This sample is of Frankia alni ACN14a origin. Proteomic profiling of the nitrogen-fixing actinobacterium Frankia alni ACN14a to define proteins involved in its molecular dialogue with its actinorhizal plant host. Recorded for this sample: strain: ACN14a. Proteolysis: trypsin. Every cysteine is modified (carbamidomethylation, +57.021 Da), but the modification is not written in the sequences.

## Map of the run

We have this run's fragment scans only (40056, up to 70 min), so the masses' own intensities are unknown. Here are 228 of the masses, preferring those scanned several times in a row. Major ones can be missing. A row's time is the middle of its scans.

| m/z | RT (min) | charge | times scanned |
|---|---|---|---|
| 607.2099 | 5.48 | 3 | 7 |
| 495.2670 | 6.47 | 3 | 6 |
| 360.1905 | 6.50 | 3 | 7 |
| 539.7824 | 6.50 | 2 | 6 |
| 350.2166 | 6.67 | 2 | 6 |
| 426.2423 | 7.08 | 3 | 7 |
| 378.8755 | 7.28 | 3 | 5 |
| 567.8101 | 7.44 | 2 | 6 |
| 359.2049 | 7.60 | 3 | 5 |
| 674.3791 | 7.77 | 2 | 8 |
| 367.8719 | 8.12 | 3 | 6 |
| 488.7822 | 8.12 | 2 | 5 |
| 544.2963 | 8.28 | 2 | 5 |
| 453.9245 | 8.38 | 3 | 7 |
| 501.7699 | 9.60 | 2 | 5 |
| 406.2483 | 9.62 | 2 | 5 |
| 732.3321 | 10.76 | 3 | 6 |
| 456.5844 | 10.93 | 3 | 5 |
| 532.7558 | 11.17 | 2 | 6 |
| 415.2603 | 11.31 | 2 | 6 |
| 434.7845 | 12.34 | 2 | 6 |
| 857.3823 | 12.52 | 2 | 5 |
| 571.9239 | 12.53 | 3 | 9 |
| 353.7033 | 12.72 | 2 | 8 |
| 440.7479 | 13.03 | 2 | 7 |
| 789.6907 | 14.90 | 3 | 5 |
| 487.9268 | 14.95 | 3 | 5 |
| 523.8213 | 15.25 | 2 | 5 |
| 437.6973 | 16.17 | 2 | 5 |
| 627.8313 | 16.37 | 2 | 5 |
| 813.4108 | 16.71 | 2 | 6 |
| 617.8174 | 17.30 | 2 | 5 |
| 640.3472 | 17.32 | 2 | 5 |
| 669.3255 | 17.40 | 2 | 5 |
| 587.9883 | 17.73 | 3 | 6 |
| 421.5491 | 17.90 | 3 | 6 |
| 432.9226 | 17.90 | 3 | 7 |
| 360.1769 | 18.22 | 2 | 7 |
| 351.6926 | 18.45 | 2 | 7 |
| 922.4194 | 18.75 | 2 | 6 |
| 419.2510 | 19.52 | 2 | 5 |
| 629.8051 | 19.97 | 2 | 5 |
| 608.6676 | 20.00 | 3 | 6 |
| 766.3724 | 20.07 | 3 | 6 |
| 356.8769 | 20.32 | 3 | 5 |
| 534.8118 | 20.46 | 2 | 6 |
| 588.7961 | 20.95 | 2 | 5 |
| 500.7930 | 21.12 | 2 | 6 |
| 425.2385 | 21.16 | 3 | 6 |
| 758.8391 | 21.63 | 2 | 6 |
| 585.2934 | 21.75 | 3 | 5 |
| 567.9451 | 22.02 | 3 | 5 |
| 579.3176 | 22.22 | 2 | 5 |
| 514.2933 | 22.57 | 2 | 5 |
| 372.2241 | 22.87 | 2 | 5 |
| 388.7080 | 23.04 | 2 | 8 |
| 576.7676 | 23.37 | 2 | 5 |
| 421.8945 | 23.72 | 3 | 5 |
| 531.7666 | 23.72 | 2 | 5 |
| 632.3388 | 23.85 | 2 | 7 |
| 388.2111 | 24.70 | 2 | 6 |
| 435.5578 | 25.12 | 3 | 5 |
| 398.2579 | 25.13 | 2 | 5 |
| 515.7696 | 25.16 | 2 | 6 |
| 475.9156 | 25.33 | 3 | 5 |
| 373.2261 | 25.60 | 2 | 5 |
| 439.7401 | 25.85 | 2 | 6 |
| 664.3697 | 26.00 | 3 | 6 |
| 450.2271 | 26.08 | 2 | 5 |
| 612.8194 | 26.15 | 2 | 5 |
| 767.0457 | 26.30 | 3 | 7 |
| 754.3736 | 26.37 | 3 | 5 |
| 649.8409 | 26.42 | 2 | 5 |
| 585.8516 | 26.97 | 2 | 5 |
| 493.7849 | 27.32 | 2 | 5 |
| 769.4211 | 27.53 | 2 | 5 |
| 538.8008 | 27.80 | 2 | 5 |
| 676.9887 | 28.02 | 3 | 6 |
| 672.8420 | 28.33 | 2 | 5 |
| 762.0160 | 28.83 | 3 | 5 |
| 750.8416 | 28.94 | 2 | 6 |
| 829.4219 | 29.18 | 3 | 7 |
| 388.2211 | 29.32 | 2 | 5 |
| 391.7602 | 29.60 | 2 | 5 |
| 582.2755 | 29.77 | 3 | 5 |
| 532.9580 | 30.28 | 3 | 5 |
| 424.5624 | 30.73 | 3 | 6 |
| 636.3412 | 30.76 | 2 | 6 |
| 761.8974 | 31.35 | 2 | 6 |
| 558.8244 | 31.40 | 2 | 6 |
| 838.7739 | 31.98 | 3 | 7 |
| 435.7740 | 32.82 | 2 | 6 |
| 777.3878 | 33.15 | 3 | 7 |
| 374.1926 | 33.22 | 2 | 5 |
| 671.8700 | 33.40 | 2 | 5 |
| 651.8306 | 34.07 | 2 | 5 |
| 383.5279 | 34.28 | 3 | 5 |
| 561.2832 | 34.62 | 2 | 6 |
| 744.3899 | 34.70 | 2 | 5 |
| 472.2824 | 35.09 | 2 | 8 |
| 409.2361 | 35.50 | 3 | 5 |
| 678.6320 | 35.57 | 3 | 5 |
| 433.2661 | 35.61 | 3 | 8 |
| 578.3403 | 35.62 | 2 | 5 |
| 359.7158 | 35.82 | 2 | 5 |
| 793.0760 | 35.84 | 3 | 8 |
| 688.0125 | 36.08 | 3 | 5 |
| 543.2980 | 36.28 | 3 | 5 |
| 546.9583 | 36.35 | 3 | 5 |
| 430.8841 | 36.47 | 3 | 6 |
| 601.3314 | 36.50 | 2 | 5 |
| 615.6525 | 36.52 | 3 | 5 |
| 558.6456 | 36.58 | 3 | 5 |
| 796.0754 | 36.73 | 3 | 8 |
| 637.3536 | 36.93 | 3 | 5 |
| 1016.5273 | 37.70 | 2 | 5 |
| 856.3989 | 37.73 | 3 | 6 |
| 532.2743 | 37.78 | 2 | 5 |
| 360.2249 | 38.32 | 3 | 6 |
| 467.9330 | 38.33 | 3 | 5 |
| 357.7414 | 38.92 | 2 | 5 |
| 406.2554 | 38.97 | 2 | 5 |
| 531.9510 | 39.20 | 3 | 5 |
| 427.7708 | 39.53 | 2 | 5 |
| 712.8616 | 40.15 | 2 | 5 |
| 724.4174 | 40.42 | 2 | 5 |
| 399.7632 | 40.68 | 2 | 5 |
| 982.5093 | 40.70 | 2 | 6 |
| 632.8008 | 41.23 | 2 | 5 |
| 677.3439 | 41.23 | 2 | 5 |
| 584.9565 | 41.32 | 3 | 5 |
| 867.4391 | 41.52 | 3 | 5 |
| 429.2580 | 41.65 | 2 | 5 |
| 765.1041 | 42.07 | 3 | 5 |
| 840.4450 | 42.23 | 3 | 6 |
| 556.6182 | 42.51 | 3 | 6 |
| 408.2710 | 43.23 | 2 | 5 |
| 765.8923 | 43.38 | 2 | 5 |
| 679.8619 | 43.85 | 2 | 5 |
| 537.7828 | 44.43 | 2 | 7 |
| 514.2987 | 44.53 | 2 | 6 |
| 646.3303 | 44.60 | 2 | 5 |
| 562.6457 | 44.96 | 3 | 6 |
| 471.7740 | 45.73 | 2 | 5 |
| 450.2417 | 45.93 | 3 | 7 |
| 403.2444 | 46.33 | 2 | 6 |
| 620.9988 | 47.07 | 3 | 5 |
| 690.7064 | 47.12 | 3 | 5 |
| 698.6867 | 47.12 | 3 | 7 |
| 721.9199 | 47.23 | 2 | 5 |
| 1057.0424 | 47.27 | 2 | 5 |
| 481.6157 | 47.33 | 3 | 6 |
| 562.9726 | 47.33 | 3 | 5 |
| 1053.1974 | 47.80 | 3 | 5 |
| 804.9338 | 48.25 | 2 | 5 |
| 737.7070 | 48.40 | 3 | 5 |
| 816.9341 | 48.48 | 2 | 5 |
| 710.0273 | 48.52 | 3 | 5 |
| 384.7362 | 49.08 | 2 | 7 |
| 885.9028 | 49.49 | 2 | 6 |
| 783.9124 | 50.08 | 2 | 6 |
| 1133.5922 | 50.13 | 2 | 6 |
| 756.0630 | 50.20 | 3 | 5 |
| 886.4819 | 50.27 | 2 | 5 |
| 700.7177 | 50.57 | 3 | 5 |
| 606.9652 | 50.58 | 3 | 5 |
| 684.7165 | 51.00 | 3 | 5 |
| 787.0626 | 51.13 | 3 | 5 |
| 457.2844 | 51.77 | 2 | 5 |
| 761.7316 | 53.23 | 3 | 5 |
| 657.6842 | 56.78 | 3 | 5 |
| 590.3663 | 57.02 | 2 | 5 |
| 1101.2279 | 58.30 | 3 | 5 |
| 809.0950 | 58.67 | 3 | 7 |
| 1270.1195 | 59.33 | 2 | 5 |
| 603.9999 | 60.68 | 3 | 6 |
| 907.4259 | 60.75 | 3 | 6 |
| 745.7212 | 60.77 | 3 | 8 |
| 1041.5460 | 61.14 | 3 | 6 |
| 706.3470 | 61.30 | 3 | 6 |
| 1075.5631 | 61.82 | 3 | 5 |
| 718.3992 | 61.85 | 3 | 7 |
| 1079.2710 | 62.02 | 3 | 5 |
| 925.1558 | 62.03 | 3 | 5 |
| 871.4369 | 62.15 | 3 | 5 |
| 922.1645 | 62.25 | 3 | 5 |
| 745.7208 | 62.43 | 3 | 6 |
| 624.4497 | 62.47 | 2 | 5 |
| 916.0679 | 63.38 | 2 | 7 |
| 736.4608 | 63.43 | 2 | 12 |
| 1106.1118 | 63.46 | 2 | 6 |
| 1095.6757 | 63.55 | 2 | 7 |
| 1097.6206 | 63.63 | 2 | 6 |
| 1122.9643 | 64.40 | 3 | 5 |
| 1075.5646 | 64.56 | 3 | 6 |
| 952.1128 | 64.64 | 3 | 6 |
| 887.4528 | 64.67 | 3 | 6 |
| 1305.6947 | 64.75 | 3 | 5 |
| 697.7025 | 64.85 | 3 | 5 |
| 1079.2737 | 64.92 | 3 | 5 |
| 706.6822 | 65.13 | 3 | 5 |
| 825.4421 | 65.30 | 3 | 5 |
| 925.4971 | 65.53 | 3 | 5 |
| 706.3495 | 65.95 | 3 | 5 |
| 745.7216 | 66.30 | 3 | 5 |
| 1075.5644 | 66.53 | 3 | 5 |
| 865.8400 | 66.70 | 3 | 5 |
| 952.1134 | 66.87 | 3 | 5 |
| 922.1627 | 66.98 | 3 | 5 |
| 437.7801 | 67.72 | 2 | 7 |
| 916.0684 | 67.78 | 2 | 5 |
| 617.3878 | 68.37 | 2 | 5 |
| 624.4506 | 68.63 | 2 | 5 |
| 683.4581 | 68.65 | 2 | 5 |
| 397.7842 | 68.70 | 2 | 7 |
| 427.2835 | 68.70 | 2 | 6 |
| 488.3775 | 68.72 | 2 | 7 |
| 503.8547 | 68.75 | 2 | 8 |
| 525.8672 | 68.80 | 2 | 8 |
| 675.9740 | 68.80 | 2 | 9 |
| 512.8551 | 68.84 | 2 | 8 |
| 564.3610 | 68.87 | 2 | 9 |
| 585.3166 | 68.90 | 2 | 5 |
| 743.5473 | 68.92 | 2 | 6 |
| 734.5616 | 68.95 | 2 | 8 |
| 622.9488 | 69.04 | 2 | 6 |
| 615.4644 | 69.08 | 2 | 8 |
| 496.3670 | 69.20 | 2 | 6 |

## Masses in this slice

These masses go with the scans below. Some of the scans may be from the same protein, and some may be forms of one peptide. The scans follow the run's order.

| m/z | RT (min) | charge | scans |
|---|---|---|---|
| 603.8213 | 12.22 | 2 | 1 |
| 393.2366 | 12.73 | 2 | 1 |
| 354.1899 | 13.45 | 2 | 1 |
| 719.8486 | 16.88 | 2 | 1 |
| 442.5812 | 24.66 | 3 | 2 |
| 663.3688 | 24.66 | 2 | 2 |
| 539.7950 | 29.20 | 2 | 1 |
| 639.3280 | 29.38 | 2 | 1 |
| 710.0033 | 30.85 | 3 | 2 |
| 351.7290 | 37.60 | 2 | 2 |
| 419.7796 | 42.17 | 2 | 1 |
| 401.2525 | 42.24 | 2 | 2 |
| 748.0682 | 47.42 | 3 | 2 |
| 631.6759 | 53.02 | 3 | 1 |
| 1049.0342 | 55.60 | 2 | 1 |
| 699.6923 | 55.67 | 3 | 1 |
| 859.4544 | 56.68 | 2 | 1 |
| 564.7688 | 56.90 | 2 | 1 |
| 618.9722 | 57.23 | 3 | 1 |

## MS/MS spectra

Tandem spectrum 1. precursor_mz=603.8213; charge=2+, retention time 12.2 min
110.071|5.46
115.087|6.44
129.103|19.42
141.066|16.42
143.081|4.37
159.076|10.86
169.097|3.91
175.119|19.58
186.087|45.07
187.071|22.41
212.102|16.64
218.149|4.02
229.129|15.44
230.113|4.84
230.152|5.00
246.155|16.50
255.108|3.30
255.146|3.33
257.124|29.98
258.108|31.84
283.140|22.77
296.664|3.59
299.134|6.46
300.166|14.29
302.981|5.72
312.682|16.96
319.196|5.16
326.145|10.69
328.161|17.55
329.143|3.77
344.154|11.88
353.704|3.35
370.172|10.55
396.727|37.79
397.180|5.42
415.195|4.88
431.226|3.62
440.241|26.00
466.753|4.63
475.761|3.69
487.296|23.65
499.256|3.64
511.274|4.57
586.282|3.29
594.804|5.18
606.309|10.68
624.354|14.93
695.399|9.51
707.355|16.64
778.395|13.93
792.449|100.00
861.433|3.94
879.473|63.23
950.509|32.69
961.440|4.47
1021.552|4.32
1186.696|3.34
Matched peaks:
110.071,imm H
115.087,internal AA-CO
141.066,internal AS-H2O
143.081,internal AA
159.076,internal AS
169.097,internal PA
175.119,y1
186.087,b3
212.102,internal AAS-H2O
229.129,a4
230.113,internal AAS
257.124,b4
300.166,a5
328.161,b5
396.727,y8 2+
397.180,b6-H2O
415.195,b6
440.241,y9 2+
466.753,y10-H2O 2+
475.761,y10 2+
487.296,y5
511.274,y11 2+
594.804,precursor-H2O 2+
624.354,y6
695.399,y7
792.449,y8
879.473,y9
950.509,y10
1021.552,y11
Proposed peptides:
1) GGAAASPAHGAAIR, probability 0.98
Another precursor seems to contribute: ADAATATGTETKA (2+, m/z 604.29): b2 187.071, y2 218.149, b3 258.108, y3 319.196, b4 329.143, y6 606.309, y7 707.355, y8 778.395

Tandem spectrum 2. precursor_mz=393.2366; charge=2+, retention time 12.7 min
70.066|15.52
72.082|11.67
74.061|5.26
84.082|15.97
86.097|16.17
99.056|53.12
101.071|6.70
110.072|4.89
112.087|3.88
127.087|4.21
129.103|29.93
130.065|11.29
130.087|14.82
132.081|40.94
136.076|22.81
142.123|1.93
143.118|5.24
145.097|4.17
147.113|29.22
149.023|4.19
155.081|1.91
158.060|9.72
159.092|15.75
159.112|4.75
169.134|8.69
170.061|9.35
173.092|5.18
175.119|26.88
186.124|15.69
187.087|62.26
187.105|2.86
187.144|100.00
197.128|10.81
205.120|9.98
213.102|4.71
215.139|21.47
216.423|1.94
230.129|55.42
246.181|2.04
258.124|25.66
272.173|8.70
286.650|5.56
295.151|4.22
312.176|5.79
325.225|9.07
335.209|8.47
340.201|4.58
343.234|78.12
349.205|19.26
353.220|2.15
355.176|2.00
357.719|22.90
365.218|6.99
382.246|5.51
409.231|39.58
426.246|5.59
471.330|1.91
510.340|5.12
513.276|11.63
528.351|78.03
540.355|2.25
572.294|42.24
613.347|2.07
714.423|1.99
Matched peaks:
70.066,imm P
72.082,imm V
84.082,imm K-NH3
129.103,y1-H2O
130.087,y1-NH3
147.113,y1
159.092,imm W
230.129,a2
246.181,y2
258.124,b2
325.225,y3-H2O
343.234,y3
349.205,y6-NH3 2+
357.719,y6 2+
382.246,internal GKPV
471.330,y4
528.351,y5
714.423,y6
Proposed peptides:
1) AWGKPVK, probability 0.99

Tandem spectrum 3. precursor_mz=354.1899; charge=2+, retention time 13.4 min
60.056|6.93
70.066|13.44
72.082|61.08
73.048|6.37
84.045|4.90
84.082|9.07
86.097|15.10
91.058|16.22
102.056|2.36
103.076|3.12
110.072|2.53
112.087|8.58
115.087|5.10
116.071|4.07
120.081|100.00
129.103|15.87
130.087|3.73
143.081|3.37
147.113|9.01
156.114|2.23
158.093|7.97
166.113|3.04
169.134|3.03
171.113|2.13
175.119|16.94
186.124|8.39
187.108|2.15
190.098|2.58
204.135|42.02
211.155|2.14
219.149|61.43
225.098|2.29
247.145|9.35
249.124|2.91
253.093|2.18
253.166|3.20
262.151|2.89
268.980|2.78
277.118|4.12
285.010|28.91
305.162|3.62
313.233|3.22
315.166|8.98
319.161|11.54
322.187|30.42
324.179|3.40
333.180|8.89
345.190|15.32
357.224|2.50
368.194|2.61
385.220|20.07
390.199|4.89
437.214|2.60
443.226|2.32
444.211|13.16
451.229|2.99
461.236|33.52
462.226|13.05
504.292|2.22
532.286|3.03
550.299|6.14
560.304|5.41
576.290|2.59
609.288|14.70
Matched peaks:
72.082,imm V
84.082,imm K-NH3
115.087,internal AA-CO
120.081,imm F
129.103,y1-H2O
130.087,y1-NH3
143.081,internal AA
147.113,y1
171.113,internal VA
186.124,y2-H2O
187.108,y2-NH3
204.135,y2
219.149,a2
247.145,b2
319.161,y3
390.199,y4
443.226,y5-H2O
444.211,y5-NH3
461.236,y5
560.304,y6
Proposed peptides:
1) FVAADGK, probability 0.99

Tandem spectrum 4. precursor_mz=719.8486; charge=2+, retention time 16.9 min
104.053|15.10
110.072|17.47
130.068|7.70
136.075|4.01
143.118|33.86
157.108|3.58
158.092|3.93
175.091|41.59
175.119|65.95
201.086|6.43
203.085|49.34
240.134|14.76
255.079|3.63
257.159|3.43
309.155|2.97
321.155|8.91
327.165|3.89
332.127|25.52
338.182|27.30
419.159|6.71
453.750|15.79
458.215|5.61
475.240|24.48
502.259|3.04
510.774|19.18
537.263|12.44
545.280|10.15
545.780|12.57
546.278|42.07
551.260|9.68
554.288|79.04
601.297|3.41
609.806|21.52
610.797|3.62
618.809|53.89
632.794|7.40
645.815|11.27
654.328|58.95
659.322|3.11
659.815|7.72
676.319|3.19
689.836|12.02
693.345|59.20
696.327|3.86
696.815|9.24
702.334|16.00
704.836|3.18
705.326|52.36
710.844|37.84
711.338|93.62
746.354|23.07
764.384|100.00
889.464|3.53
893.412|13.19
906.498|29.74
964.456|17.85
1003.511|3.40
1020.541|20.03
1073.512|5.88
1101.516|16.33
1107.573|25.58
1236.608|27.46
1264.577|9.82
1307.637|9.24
Matched peaks: none
Proposed peptides: no confident match

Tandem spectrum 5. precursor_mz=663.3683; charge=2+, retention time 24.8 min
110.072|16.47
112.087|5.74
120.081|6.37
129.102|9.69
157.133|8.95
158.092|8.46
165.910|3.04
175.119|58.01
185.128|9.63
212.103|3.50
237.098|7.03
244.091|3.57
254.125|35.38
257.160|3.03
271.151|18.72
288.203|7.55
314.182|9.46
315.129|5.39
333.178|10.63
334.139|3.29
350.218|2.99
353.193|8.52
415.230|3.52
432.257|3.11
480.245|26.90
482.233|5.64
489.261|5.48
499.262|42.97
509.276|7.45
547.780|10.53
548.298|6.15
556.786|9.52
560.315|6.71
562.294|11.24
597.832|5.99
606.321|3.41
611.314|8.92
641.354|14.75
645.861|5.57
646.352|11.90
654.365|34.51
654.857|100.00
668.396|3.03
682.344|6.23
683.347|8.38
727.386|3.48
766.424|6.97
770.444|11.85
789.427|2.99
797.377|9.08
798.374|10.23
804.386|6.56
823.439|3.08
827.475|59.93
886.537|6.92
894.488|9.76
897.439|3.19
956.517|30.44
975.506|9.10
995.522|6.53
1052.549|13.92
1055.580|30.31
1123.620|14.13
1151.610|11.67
Matched peaks:
112.087,imm R-NH3
158.092,y1-NH3
175.119,y1
254.125,b2-NH3
257.160,y2-NH3
271.151,b2
314.182,y3-NH3
353.193,b3-NH3
415.230,y4-NH3
432.257,y4
482.233,b4-NH3
489.261,b10-H2O 2+
499.262,b4
560.315,y6
597.832,y12-NH3 2+
654.365,precursor-H2O 2+
654.857,precursor-NH3 2+
766.424,b7
770.444,y8
823.439,b8
827.475,y9
894.488,b9
956.517,y10
995.522,b10
1052.549,b11
1055.580,y11
1123.620,a12
1151.610,b12
Proposed peptides:
1) NRVEGPLGATGVR, probability 0.99

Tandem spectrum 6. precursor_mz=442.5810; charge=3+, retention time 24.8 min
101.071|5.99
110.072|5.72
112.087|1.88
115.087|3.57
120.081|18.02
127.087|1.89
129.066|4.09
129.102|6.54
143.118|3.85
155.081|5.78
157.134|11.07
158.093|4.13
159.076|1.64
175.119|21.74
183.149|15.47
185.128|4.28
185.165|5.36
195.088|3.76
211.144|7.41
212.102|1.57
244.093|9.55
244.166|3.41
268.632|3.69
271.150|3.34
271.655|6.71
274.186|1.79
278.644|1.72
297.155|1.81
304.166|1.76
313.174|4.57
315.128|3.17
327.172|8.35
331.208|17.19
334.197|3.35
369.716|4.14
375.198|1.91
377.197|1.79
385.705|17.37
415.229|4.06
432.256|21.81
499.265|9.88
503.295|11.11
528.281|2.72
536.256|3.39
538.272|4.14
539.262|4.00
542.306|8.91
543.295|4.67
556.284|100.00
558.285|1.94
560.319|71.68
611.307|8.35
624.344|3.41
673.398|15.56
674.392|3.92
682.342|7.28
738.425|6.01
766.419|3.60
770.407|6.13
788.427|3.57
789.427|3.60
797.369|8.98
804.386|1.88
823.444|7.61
Same neutral mass as scan 5, at another charge and at about the same time. Recurring here: scan 5's b2, b4, b7, b8, y1, y4 and y6.
Matched peaks:
101.071,internal GA-CO
112.087,imm R-NH3
127.087,internal GP-CO
129.066,internal GA
155.081,internal GP
158.093,y1-NH3
159.076,internal TG
175.119,y1
183.149,internal PL-CO
211.144,internal PL
271.150,b2
271.655,y6-H2O 2+
274.186,y2
278.644,b5 2+
327.172,b6 2+
331.208,y3
375.198,b7-NH3 2+
415.229,y4-NH3
432.256,y4
499.265,b4
503.295,y5
538.272,b5-H2O
539.262,b5-NH3
542.306,y6-H2O
543.295,y6-NH3
556.284,b5
560.319,y6
673.398,y7
738.425,a7
766.419,b7
823.444,b8
Proposed peptides:
1) NRVEGPLGATGVR, probability 0.99

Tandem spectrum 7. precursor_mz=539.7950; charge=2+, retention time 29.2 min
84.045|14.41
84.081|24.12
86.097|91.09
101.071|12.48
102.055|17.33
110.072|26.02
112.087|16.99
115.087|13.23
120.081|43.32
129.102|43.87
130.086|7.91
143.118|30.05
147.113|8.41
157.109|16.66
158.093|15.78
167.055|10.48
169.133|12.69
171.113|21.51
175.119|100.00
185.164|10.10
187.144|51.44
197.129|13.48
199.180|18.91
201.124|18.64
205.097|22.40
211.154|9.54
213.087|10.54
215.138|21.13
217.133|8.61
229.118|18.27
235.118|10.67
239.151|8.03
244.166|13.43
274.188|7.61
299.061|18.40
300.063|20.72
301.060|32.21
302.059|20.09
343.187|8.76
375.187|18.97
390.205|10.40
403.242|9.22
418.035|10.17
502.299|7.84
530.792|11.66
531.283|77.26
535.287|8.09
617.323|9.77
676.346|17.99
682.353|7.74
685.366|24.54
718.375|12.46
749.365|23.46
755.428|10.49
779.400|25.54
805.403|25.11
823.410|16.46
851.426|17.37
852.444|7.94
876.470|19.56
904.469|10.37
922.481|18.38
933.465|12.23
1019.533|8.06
Matched peaks:
112.087,imm R-NH3
120.081,imm F
157.109,y1-H2O
158.093,y1-NH3
175.119,y1
239.151,b2-NH3
274.188,y2
403.242,b3
530.792,precursor-H2O 2+
531.283,precursor-NH3 2+
676.346,y6
718.375,b6
805.403,b7
823.410,y7
904.469,b8
922.481,y8
Proposed peptides:
1) RVFPSMSVR, probability 0.99

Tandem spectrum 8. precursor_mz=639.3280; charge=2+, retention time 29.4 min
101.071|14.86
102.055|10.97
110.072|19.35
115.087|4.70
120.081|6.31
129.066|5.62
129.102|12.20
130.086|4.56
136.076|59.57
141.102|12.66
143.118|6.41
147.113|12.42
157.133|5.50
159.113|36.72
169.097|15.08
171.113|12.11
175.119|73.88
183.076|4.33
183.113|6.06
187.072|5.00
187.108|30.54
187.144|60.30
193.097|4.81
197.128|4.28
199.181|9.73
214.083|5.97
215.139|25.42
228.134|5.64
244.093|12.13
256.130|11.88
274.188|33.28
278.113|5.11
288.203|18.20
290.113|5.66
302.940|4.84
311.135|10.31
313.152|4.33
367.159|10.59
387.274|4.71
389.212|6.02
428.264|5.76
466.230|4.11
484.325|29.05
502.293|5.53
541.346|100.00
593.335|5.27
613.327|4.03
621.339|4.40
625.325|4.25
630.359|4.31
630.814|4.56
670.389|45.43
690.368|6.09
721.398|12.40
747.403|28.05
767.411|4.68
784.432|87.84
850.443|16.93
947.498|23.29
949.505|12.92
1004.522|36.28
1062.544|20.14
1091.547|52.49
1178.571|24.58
Matched peaks:
102.055,imm E
136.076,imm Y
159.113,a2
169.097,b2-H2O
175.119,y1
187.072,internal EG
187.108,b2
197.128,internal PV
244.093,internal NE
256.130,b3-H2O
278.113,internal YN
288.203,y2
313.152,b4-H2O
387.274,y3
484.325,y4
541.346,y5
630.814,precursor-NH3 2+
670.389,y6
767.411,y7-NH3
784.432,y7
947.498,y8
1004.522,y9
1091.547,y10
1178.571,y11
Proposed peptides:
1) VSSGYNEGPVLR, probability 0.99

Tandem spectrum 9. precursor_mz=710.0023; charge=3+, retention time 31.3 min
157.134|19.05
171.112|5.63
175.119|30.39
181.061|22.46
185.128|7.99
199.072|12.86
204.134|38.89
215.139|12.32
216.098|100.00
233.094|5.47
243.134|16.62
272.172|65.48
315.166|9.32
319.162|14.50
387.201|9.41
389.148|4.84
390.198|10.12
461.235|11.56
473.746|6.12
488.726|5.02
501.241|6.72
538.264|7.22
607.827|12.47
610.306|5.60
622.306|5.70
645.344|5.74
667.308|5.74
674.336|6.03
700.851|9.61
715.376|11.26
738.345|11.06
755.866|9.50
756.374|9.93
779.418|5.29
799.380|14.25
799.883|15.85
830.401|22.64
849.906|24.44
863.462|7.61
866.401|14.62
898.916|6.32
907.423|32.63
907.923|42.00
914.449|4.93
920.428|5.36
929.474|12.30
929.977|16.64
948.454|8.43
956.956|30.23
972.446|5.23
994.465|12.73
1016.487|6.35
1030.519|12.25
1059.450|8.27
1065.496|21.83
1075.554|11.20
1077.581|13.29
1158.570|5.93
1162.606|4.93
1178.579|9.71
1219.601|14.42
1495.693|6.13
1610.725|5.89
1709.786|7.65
Relative to scan 3, this peptide measures about 1420.62 Da heavier. Recurring here: that scan's y2, y3, y4 and y5.
Matched peaks:
171.112,internal VA
199.072,b2-NH3
204.134,y2
216.098,b2
315.166,b3
319.162,y3
390.198,y4
461.235,y5
610.306,y12 2+
674.336,y13 2+
755.866,y14 2+
756.374,y14 2+ isotope
799.380,y15 2+
799.883,y15 2+ isotope
849.906,y16 2+
898.916,y17-NH3 2+
907.423,y17 2+
907.923,y17 2+ isotope
956.956,y18 2+
1075.554,y10
1219.601,y12
Proposed peptides:
1) SQVDTSYQGSPDRFVAADGK, probability 0.99
Another precursor seems to contribute: MEQTVDTLNPDR (2+, m/z 709.83): y1 175.119, y3 387.201, b3 389.148, y4 501.241, y6 715.376, y7 830.401, y8 929.474, y9 1030.519, y10 1158.570

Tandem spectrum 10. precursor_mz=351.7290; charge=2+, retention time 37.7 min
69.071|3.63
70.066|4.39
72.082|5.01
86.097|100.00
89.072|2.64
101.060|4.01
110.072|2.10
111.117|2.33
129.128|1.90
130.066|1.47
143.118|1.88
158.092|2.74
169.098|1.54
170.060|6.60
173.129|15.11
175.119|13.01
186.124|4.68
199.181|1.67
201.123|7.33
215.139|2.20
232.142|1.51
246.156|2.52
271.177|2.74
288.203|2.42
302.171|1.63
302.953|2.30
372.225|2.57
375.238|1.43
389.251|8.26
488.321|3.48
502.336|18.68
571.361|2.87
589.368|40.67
Matched peaks:
86.097,imm L/I
173.129,a2
186.124,y2-H2O
201.123,b2
372.225,y4-NH3
389.251,y4
502.336,y5
Proposed peptides:
1) SLLKGGK, probability 0.75
2) something else, probability 0.25

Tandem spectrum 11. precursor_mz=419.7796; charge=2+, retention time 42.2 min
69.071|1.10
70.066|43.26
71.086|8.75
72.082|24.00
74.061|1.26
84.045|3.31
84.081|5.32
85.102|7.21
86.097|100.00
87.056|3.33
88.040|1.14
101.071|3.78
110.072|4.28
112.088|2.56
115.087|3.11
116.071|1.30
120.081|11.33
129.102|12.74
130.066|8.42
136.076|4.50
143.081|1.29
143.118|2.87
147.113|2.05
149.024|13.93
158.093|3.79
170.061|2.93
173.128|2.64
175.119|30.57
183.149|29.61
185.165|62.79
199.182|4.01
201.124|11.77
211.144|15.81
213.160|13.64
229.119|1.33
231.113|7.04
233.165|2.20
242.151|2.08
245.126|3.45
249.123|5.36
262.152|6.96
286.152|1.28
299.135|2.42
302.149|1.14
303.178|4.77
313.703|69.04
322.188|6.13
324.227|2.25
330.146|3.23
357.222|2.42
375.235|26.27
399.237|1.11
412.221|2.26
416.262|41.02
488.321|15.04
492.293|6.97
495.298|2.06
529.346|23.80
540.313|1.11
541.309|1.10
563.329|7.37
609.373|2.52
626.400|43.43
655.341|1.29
Matched peaks:
70.066,imm P
72.082,imm V
84.045,imm Q-NH3
86.097,imm L/I
101.071,imm Q
112.088,imm R-NH3
158.093,y1-NH3
175.119,y1
183.149,internal PL-CO
185.165,a2
211.144,internal PL
213.160,b2
242.151,internal LQ
286.152,y2-NH3
303.178,y2
313.703,y5 2+
324.227,internal PLL
399.237,y3-NH3
416.262,y3
529.346,y4
609.373,y5-NH3
626.400,y5
Proposed peptides:
1) LVPLLQR, probability 0.90

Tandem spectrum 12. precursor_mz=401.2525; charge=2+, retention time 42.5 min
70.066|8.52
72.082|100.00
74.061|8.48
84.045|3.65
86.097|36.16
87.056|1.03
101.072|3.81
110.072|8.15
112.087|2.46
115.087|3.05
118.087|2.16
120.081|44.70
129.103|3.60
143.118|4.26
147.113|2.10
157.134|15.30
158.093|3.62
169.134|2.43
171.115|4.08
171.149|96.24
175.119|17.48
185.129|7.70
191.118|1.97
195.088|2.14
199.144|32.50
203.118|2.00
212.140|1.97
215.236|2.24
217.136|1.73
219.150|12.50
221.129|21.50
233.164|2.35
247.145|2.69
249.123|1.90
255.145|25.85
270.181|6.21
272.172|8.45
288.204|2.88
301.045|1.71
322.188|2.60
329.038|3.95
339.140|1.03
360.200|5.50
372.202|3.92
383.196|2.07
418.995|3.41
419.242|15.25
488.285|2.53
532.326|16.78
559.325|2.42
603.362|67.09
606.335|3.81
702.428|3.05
Matched peaks:
70.066,imm P
72.082,imm V
86.097,imm L/I
112.087,imm R-NH3
120.081,imm F
143.118,internal VA-CO
157.134,internal AL-CO
158.093,y1-NH3
171.115,internal VA
171.149,a2
175.119,y1
185.129,internal AL
199.144,b2
255.145,y2-NH3
270.181,b3
272.172,y2
419.242,y3
532.326,y4
603.362,y5
702.428,y6
Proposed peptides:
1) VVALFPR, probability 0.99

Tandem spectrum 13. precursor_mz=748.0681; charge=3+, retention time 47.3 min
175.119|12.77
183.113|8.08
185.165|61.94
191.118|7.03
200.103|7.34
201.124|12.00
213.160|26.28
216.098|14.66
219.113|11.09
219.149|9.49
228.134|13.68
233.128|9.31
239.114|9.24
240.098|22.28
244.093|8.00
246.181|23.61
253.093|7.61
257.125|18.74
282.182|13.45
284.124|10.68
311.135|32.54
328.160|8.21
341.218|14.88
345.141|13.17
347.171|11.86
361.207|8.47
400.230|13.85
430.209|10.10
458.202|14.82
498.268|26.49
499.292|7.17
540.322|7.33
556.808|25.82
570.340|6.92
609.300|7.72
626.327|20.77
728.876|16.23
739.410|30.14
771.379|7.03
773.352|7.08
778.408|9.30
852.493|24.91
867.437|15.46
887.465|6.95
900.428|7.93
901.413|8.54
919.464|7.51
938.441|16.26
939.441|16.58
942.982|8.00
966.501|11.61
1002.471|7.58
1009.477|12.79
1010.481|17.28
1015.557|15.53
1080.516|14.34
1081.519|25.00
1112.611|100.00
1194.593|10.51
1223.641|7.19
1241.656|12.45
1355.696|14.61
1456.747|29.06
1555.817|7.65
Matched peaks:
183.113,internal VT-H2O
185.165,a2
191.118,internal AF-CO
200.103,internal QA
201.124,internal VT
213.160,b2
216.098,internal TN
219.113,internal AF
228.134,internal VQ
244.093,internal NE
246.181,y2
253.093,internal HD
257.125,internal QQ
328.160,internal QQA
341.218,b3
345.141,internal TNE
347.171,internal QAF
361.207,y3
498.268,y4
556.808,y9 2+
609.300,y5-NH3
626.327,y5
728.876,y12 2+
739.410,y6
778.408,y13 2+
852.493,y7
887.465,y15 2+
942.982,y16-NH3 2+
1015.557,y8
1112.611,y9
1223.641,y10-H2O
1241.656,y10
1355.696,y11
1456.747,y12
1555.817,y13
Proposed peptides:
1) IVQQAFVTNEPYLLQHDVK, probability 0.99

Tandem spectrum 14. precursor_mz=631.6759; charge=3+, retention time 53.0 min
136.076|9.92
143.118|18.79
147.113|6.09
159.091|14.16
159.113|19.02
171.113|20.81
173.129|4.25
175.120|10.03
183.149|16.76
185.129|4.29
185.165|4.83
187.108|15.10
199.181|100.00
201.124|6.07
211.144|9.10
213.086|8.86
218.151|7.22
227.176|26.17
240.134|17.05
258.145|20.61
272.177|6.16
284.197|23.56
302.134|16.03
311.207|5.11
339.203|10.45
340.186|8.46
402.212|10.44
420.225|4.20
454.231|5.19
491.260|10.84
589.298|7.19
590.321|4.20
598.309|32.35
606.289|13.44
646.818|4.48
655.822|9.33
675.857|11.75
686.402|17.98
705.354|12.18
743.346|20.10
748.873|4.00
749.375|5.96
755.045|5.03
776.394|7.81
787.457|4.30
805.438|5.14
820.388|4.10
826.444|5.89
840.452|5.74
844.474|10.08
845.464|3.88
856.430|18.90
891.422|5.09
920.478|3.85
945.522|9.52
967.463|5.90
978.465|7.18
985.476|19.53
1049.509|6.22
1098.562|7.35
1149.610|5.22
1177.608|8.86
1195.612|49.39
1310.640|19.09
Matched peaks: none
Proposed peptides: unknown

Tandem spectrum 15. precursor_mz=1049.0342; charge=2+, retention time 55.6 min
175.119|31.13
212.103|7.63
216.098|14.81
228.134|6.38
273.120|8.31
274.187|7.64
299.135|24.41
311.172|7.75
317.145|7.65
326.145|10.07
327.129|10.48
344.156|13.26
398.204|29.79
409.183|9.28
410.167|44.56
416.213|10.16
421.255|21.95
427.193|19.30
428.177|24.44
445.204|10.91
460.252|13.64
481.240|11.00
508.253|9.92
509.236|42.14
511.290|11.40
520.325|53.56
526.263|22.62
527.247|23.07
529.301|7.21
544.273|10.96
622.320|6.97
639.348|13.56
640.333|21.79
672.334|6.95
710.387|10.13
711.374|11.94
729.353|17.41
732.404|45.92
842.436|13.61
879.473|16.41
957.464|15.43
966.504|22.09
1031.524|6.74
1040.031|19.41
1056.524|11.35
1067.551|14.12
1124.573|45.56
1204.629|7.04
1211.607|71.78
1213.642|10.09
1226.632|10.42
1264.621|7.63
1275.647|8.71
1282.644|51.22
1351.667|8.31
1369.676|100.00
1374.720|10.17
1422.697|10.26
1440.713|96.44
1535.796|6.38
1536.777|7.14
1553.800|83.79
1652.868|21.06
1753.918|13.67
Matched peaks:
175.119,y1
216.098,b2
273.120,b3
274.187,y2
317.145,internal SGAT
326.145,b4-H2O
327.129,b4-NH3
344.156,b4
421.255,y3
427.193,b5-H2O
428.177,b5-NH3
445.204,b5
520.325,y4
526.263,b6-H2O
527.247,b6-NH3
544.273,b6
639.348,b7-H2O
640.333,b7-NH3
710.387,b8-H2O
711.374,b8-NH3
732.404,y6
879.473,y7
966.504,y8
1040.031,precursor-H2O 2+
1067.551,y9
1124.573,y10
1211.607,y11
1282.644,y12
1351.667,y13-H2O
1369.676,y13
1422.697,y14-H2O
1440.713,y14
1535.796,y15-H2O
1536.777,y15-NH3
1553.800,y15
1652.868,y16
1753.918,y17
Proposed peptides:
1) QSGATVLASASGTSFPDVFVR, probability 0.99

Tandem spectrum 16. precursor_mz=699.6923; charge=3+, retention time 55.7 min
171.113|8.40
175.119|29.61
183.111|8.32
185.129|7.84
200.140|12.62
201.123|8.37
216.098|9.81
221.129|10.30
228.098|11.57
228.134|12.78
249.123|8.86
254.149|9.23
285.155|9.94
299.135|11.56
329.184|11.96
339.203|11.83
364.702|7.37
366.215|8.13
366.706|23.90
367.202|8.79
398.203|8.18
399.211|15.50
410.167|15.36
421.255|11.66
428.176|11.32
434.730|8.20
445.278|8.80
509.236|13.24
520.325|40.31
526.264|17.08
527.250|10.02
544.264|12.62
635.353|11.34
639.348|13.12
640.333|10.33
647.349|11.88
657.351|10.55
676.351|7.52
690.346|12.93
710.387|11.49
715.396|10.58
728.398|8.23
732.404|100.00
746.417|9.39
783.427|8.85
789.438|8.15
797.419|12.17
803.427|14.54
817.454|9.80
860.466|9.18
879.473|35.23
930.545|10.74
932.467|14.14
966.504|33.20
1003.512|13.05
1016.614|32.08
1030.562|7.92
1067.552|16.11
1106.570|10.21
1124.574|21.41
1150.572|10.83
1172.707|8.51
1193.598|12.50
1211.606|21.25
The same neutral mass as scan 15, at another charge and at about the same time. Recurring here: scan 15's y3, y4, y6, y7, y8, y9, y10 and y11.
Matched peaks:
175.119,y1
183.111,internal TV-H2O
185.129,internal LA
201.123,internal TV
216.098,b2
329.184,internal GATV
366.706,y6 2+
421.255,y3
428.176,b5-NH3
520.325,y4
526.264,b6-H2O
527.250,b6-NH3
635.353,y5
639.348,b7-H2O
640.333,b7-NH3
657.351,b7
710.387,b8-H2O
728.398,b8
732.404,y6
797.419,b9-H2O
879.473,y7
966.504,y8
1067.552,y9
1106.570,y10-H2O
1124.574,y10
1193.598,y11-H2O
1211.606,y11
Proposed peptides:
1) QSGATVLASASGTSFPDVFVR, probability 0.99
Another precursor seems to contribute: QVGVPYIVVALNK (2+, m/z 700.42): b2 228.134, b3 285.155, y4 445.278, y9 1016.614, y11 1172.707

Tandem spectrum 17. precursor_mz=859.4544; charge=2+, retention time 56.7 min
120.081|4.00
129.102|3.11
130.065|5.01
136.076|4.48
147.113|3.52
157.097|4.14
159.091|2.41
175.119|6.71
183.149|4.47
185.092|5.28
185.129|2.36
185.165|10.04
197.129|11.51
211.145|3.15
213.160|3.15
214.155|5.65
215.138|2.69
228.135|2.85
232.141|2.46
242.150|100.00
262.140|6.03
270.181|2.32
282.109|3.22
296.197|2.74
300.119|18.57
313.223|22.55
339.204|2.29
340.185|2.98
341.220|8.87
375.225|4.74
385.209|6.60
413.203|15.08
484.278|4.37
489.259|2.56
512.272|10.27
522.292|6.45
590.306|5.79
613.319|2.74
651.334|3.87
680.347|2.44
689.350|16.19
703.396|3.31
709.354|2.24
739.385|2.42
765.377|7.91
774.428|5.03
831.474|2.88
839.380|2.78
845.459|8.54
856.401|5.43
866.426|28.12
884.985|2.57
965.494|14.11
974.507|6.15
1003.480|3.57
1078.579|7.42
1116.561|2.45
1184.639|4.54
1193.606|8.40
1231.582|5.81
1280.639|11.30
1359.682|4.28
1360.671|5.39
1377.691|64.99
Matched peaks:
120.081,imm F
129.102,y1-H2O
147.113,y1
157.097,internal PS-CO
185.092,internal PS
197.129,internal VP
214.155,a3
242.150,b3
262.140,y2
270.181,internal GLV
282.109,internal PSD-H2O
300.119,internal PSD
313.223,a4
341.220,b4
375.225,y3
413.203,internal PSDL
512.272,internal PSDLV
522.292,y4
613.319,internal PSDLVT
651.334,y5
680.347,y12-H2O 2+
689.350,y12 2+
765.377,y6
866.426,y7
965.494,y8
1078.579,y9
1193.606,y10
1280.639,y11
1359.682,y12-H2O
1360.671,y12-NH3
1377.691,y12
Proposed peptides:
1) AGLVPSDLVTNEFLDK, probability 0.99
Another precursor seems to contribute: LVQGEAGSETSYGDPLEAALTWQR (3+, m/z 860.09): y1 175.119, b2 213.160, y3 489.259, y4 590.306, y6 774.428, y7 845.459, y8 974.507, y10 1184.639

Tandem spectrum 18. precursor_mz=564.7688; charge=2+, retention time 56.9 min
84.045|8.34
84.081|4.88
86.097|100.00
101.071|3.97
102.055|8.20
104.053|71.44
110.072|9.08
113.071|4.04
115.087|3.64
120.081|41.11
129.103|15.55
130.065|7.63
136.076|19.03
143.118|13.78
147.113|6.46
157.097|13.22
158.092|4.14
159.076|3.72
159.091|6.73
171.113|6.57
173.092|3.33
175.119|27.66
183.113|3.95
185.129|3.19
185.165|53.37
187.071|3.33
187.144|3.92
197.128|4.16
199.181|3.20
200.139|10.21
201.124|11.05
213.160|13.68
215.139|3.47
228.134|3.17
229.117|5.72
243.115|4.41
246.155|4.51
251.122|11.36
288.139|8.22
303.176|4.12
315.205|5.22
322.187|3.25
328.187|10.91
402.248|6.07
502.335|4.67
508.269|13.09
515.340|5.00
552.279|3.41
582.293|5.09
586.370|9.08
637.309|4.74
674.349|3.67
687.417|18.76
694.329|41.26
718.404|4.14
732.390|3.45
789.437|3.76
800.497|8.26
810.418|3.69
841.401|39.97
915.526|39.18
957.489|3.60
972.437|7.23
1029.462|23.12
Matched peaks:
84.045,imm E-H2O
102.055,imm E
104.053,imm M
120.081,imm F
129.103,a2
157.097,b2
158.092,y1-NH3
159.091,imm W
175.119,y1
288.139,b3
322.187,y2
508.269,y3
637.309,y4
694.329,y5
841.401,y6
972.437,y7
1029.462,y8
Proposed peptides:
1) VGMFGEWFR, probability 0.99

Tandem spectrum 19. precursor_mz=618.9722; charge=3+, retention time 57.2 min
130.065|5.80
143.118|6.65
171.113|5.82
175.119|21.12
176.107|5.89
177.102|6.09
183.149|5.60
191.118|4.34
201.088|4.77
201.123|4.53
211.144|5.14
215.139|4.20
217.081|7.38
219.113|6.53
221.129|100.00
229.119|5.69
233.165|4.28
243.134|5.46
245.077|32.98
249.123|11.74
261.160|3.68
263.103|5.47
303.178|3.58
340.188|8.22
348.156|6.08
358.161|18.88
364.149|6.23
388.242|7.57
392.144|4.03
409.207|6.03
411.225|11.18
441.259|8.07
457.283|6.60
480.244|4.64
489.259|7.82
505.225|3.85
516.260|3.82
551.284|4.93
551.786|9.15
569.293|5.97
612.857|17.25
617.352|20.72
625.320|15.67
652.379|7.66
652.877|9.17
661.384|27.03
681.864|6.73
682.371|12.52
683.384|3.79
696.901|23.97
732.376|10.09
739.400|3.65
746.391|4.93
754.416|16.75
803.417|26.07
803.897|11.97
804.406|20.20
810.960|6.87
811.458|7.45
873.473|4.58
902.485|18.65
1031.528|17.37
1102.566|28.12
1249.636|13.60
Matched peaks:
143.118,internal VA-CO
171.113,internal VA
175.119,y1
191.118,internal FA-CO
201.088,internal AE
201.123,internal EV-CO
215.139,internal EL-CO
217.081,internal DE-CO
219.113,internal FA
221.129,a2
229.119,internal EV
233.165,internal LF-CO
243.134,internal EL
245.077,internal DE
249.123,b2
261.160,internal LF
263.103,internal FD
303.178,y2
348.156,internal FAE
358.161,internal DEL
364.149,b3
392.144,internal FDE
489.259,y3
551.786,y9 2+
617.352,y4
625.320,y10 2+
681.864,y11 2+
732.376,y5
746.391,y12 2+
803.417,y6
803.897,y13 2+
902.485,y7
1031.528,y8
1102.566,y9
1249.636,y10
Proposed peptides:
1) TFDELFAEVADKWQR, probability 0.99

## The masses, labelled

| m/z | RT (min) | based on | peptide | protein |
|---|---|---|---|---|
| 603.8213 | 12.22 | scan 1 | GGAAASPAHGAAIR | braG |
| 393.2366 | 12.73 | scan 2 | AWGKPVK | SsuA/THI5-like domain-containing protein (Q0RUB6) |
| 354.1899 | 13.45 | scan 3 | FVAADGK | SsuA/THI5-like domain-containing protein (Q0RUB6) |
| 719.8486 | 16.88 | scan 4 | no label | - |
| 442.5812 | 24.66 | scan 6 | NRVEGPLGATGVR | SsuA/THI5-like domain-containing protein (Q0RUB6) |
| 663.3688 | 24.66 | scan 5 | NRVEGPLGATGVR | SsuA/THI5-like domain-containing protein (Q0RUB6) |
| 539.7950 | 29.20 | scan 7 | RVFPSMSVR | braG |
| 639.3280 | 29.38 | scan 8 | VSSGYNEGPVLR | braG |
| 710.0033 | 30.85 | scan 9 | SQVDTSYQGSPDRFVAADGK | SsuA/THI5-like domain-containing protein (Q0RUB6) |
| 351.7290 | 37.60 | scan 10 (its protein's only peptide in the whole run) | SLLKGGK (uncertain) | Uncharacterized protein (Q0RU40), if the peptide is right (rests on one peptide) |
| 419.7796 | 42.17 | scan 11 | LVPLLQR | SsuA/THI5-like domain-containing protein (Q0RUB6) |
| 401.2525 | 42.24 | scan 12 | VVALFPR | braG |
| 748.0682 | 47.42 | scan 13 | IVQQAFVTNEPYLLQHDVK | SsuA/THI5-like domain-containing protein (Q0RUB6) |
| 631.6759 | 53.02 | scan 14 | no label | - |
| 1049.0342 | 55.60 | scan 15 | QSGATVLASASGTSFPDVFVR | SsuA/THI5-like domain-containing protein (Q0RUB6) |
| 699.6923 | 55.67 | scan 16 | QSGATVLASASGTSFPDVFVR | SsuA/THI5-like domain-containing protein (Q0RUB6) |
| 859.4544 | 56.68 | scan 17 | AGLVPSDLVTNEFLDK | SsuA/THI5-like domain-containing protein (Q0RUB6) |
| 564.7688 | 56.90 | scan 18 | VGMFGEWFR | braG |
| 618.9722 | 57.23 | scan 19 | TFDELFAEVADKWQR | hisE |

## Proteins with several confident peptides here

- Scans 1, 7 and 12: 3 peptides of High-affinity branched-chain amino acid transport protein (ABC superfamily, atp_bind) (braG, Q0RSQ8). These scans cover residues 87-95, 116-122 and 250-263 of its 267 residues.
- Scans 2, 3, 5, 6, 9, 11, 13, 15, 16 and 17: 8 peptides of SsuA/THI5-like domain-containing protein (FRAAL0148, Q0RUB6). These scans cover residues 56-68, 143-163, 170-215, 247-253 and 337-352 of its 357 residues.
- Scans 8 and 18: 2 peptides of High-affinity branched-chain amino acid transport ATP-binding protein (Partial match) (braG, Q0RSJ9). These scans cover residues 314-325 and 365-373 of its 548 residues.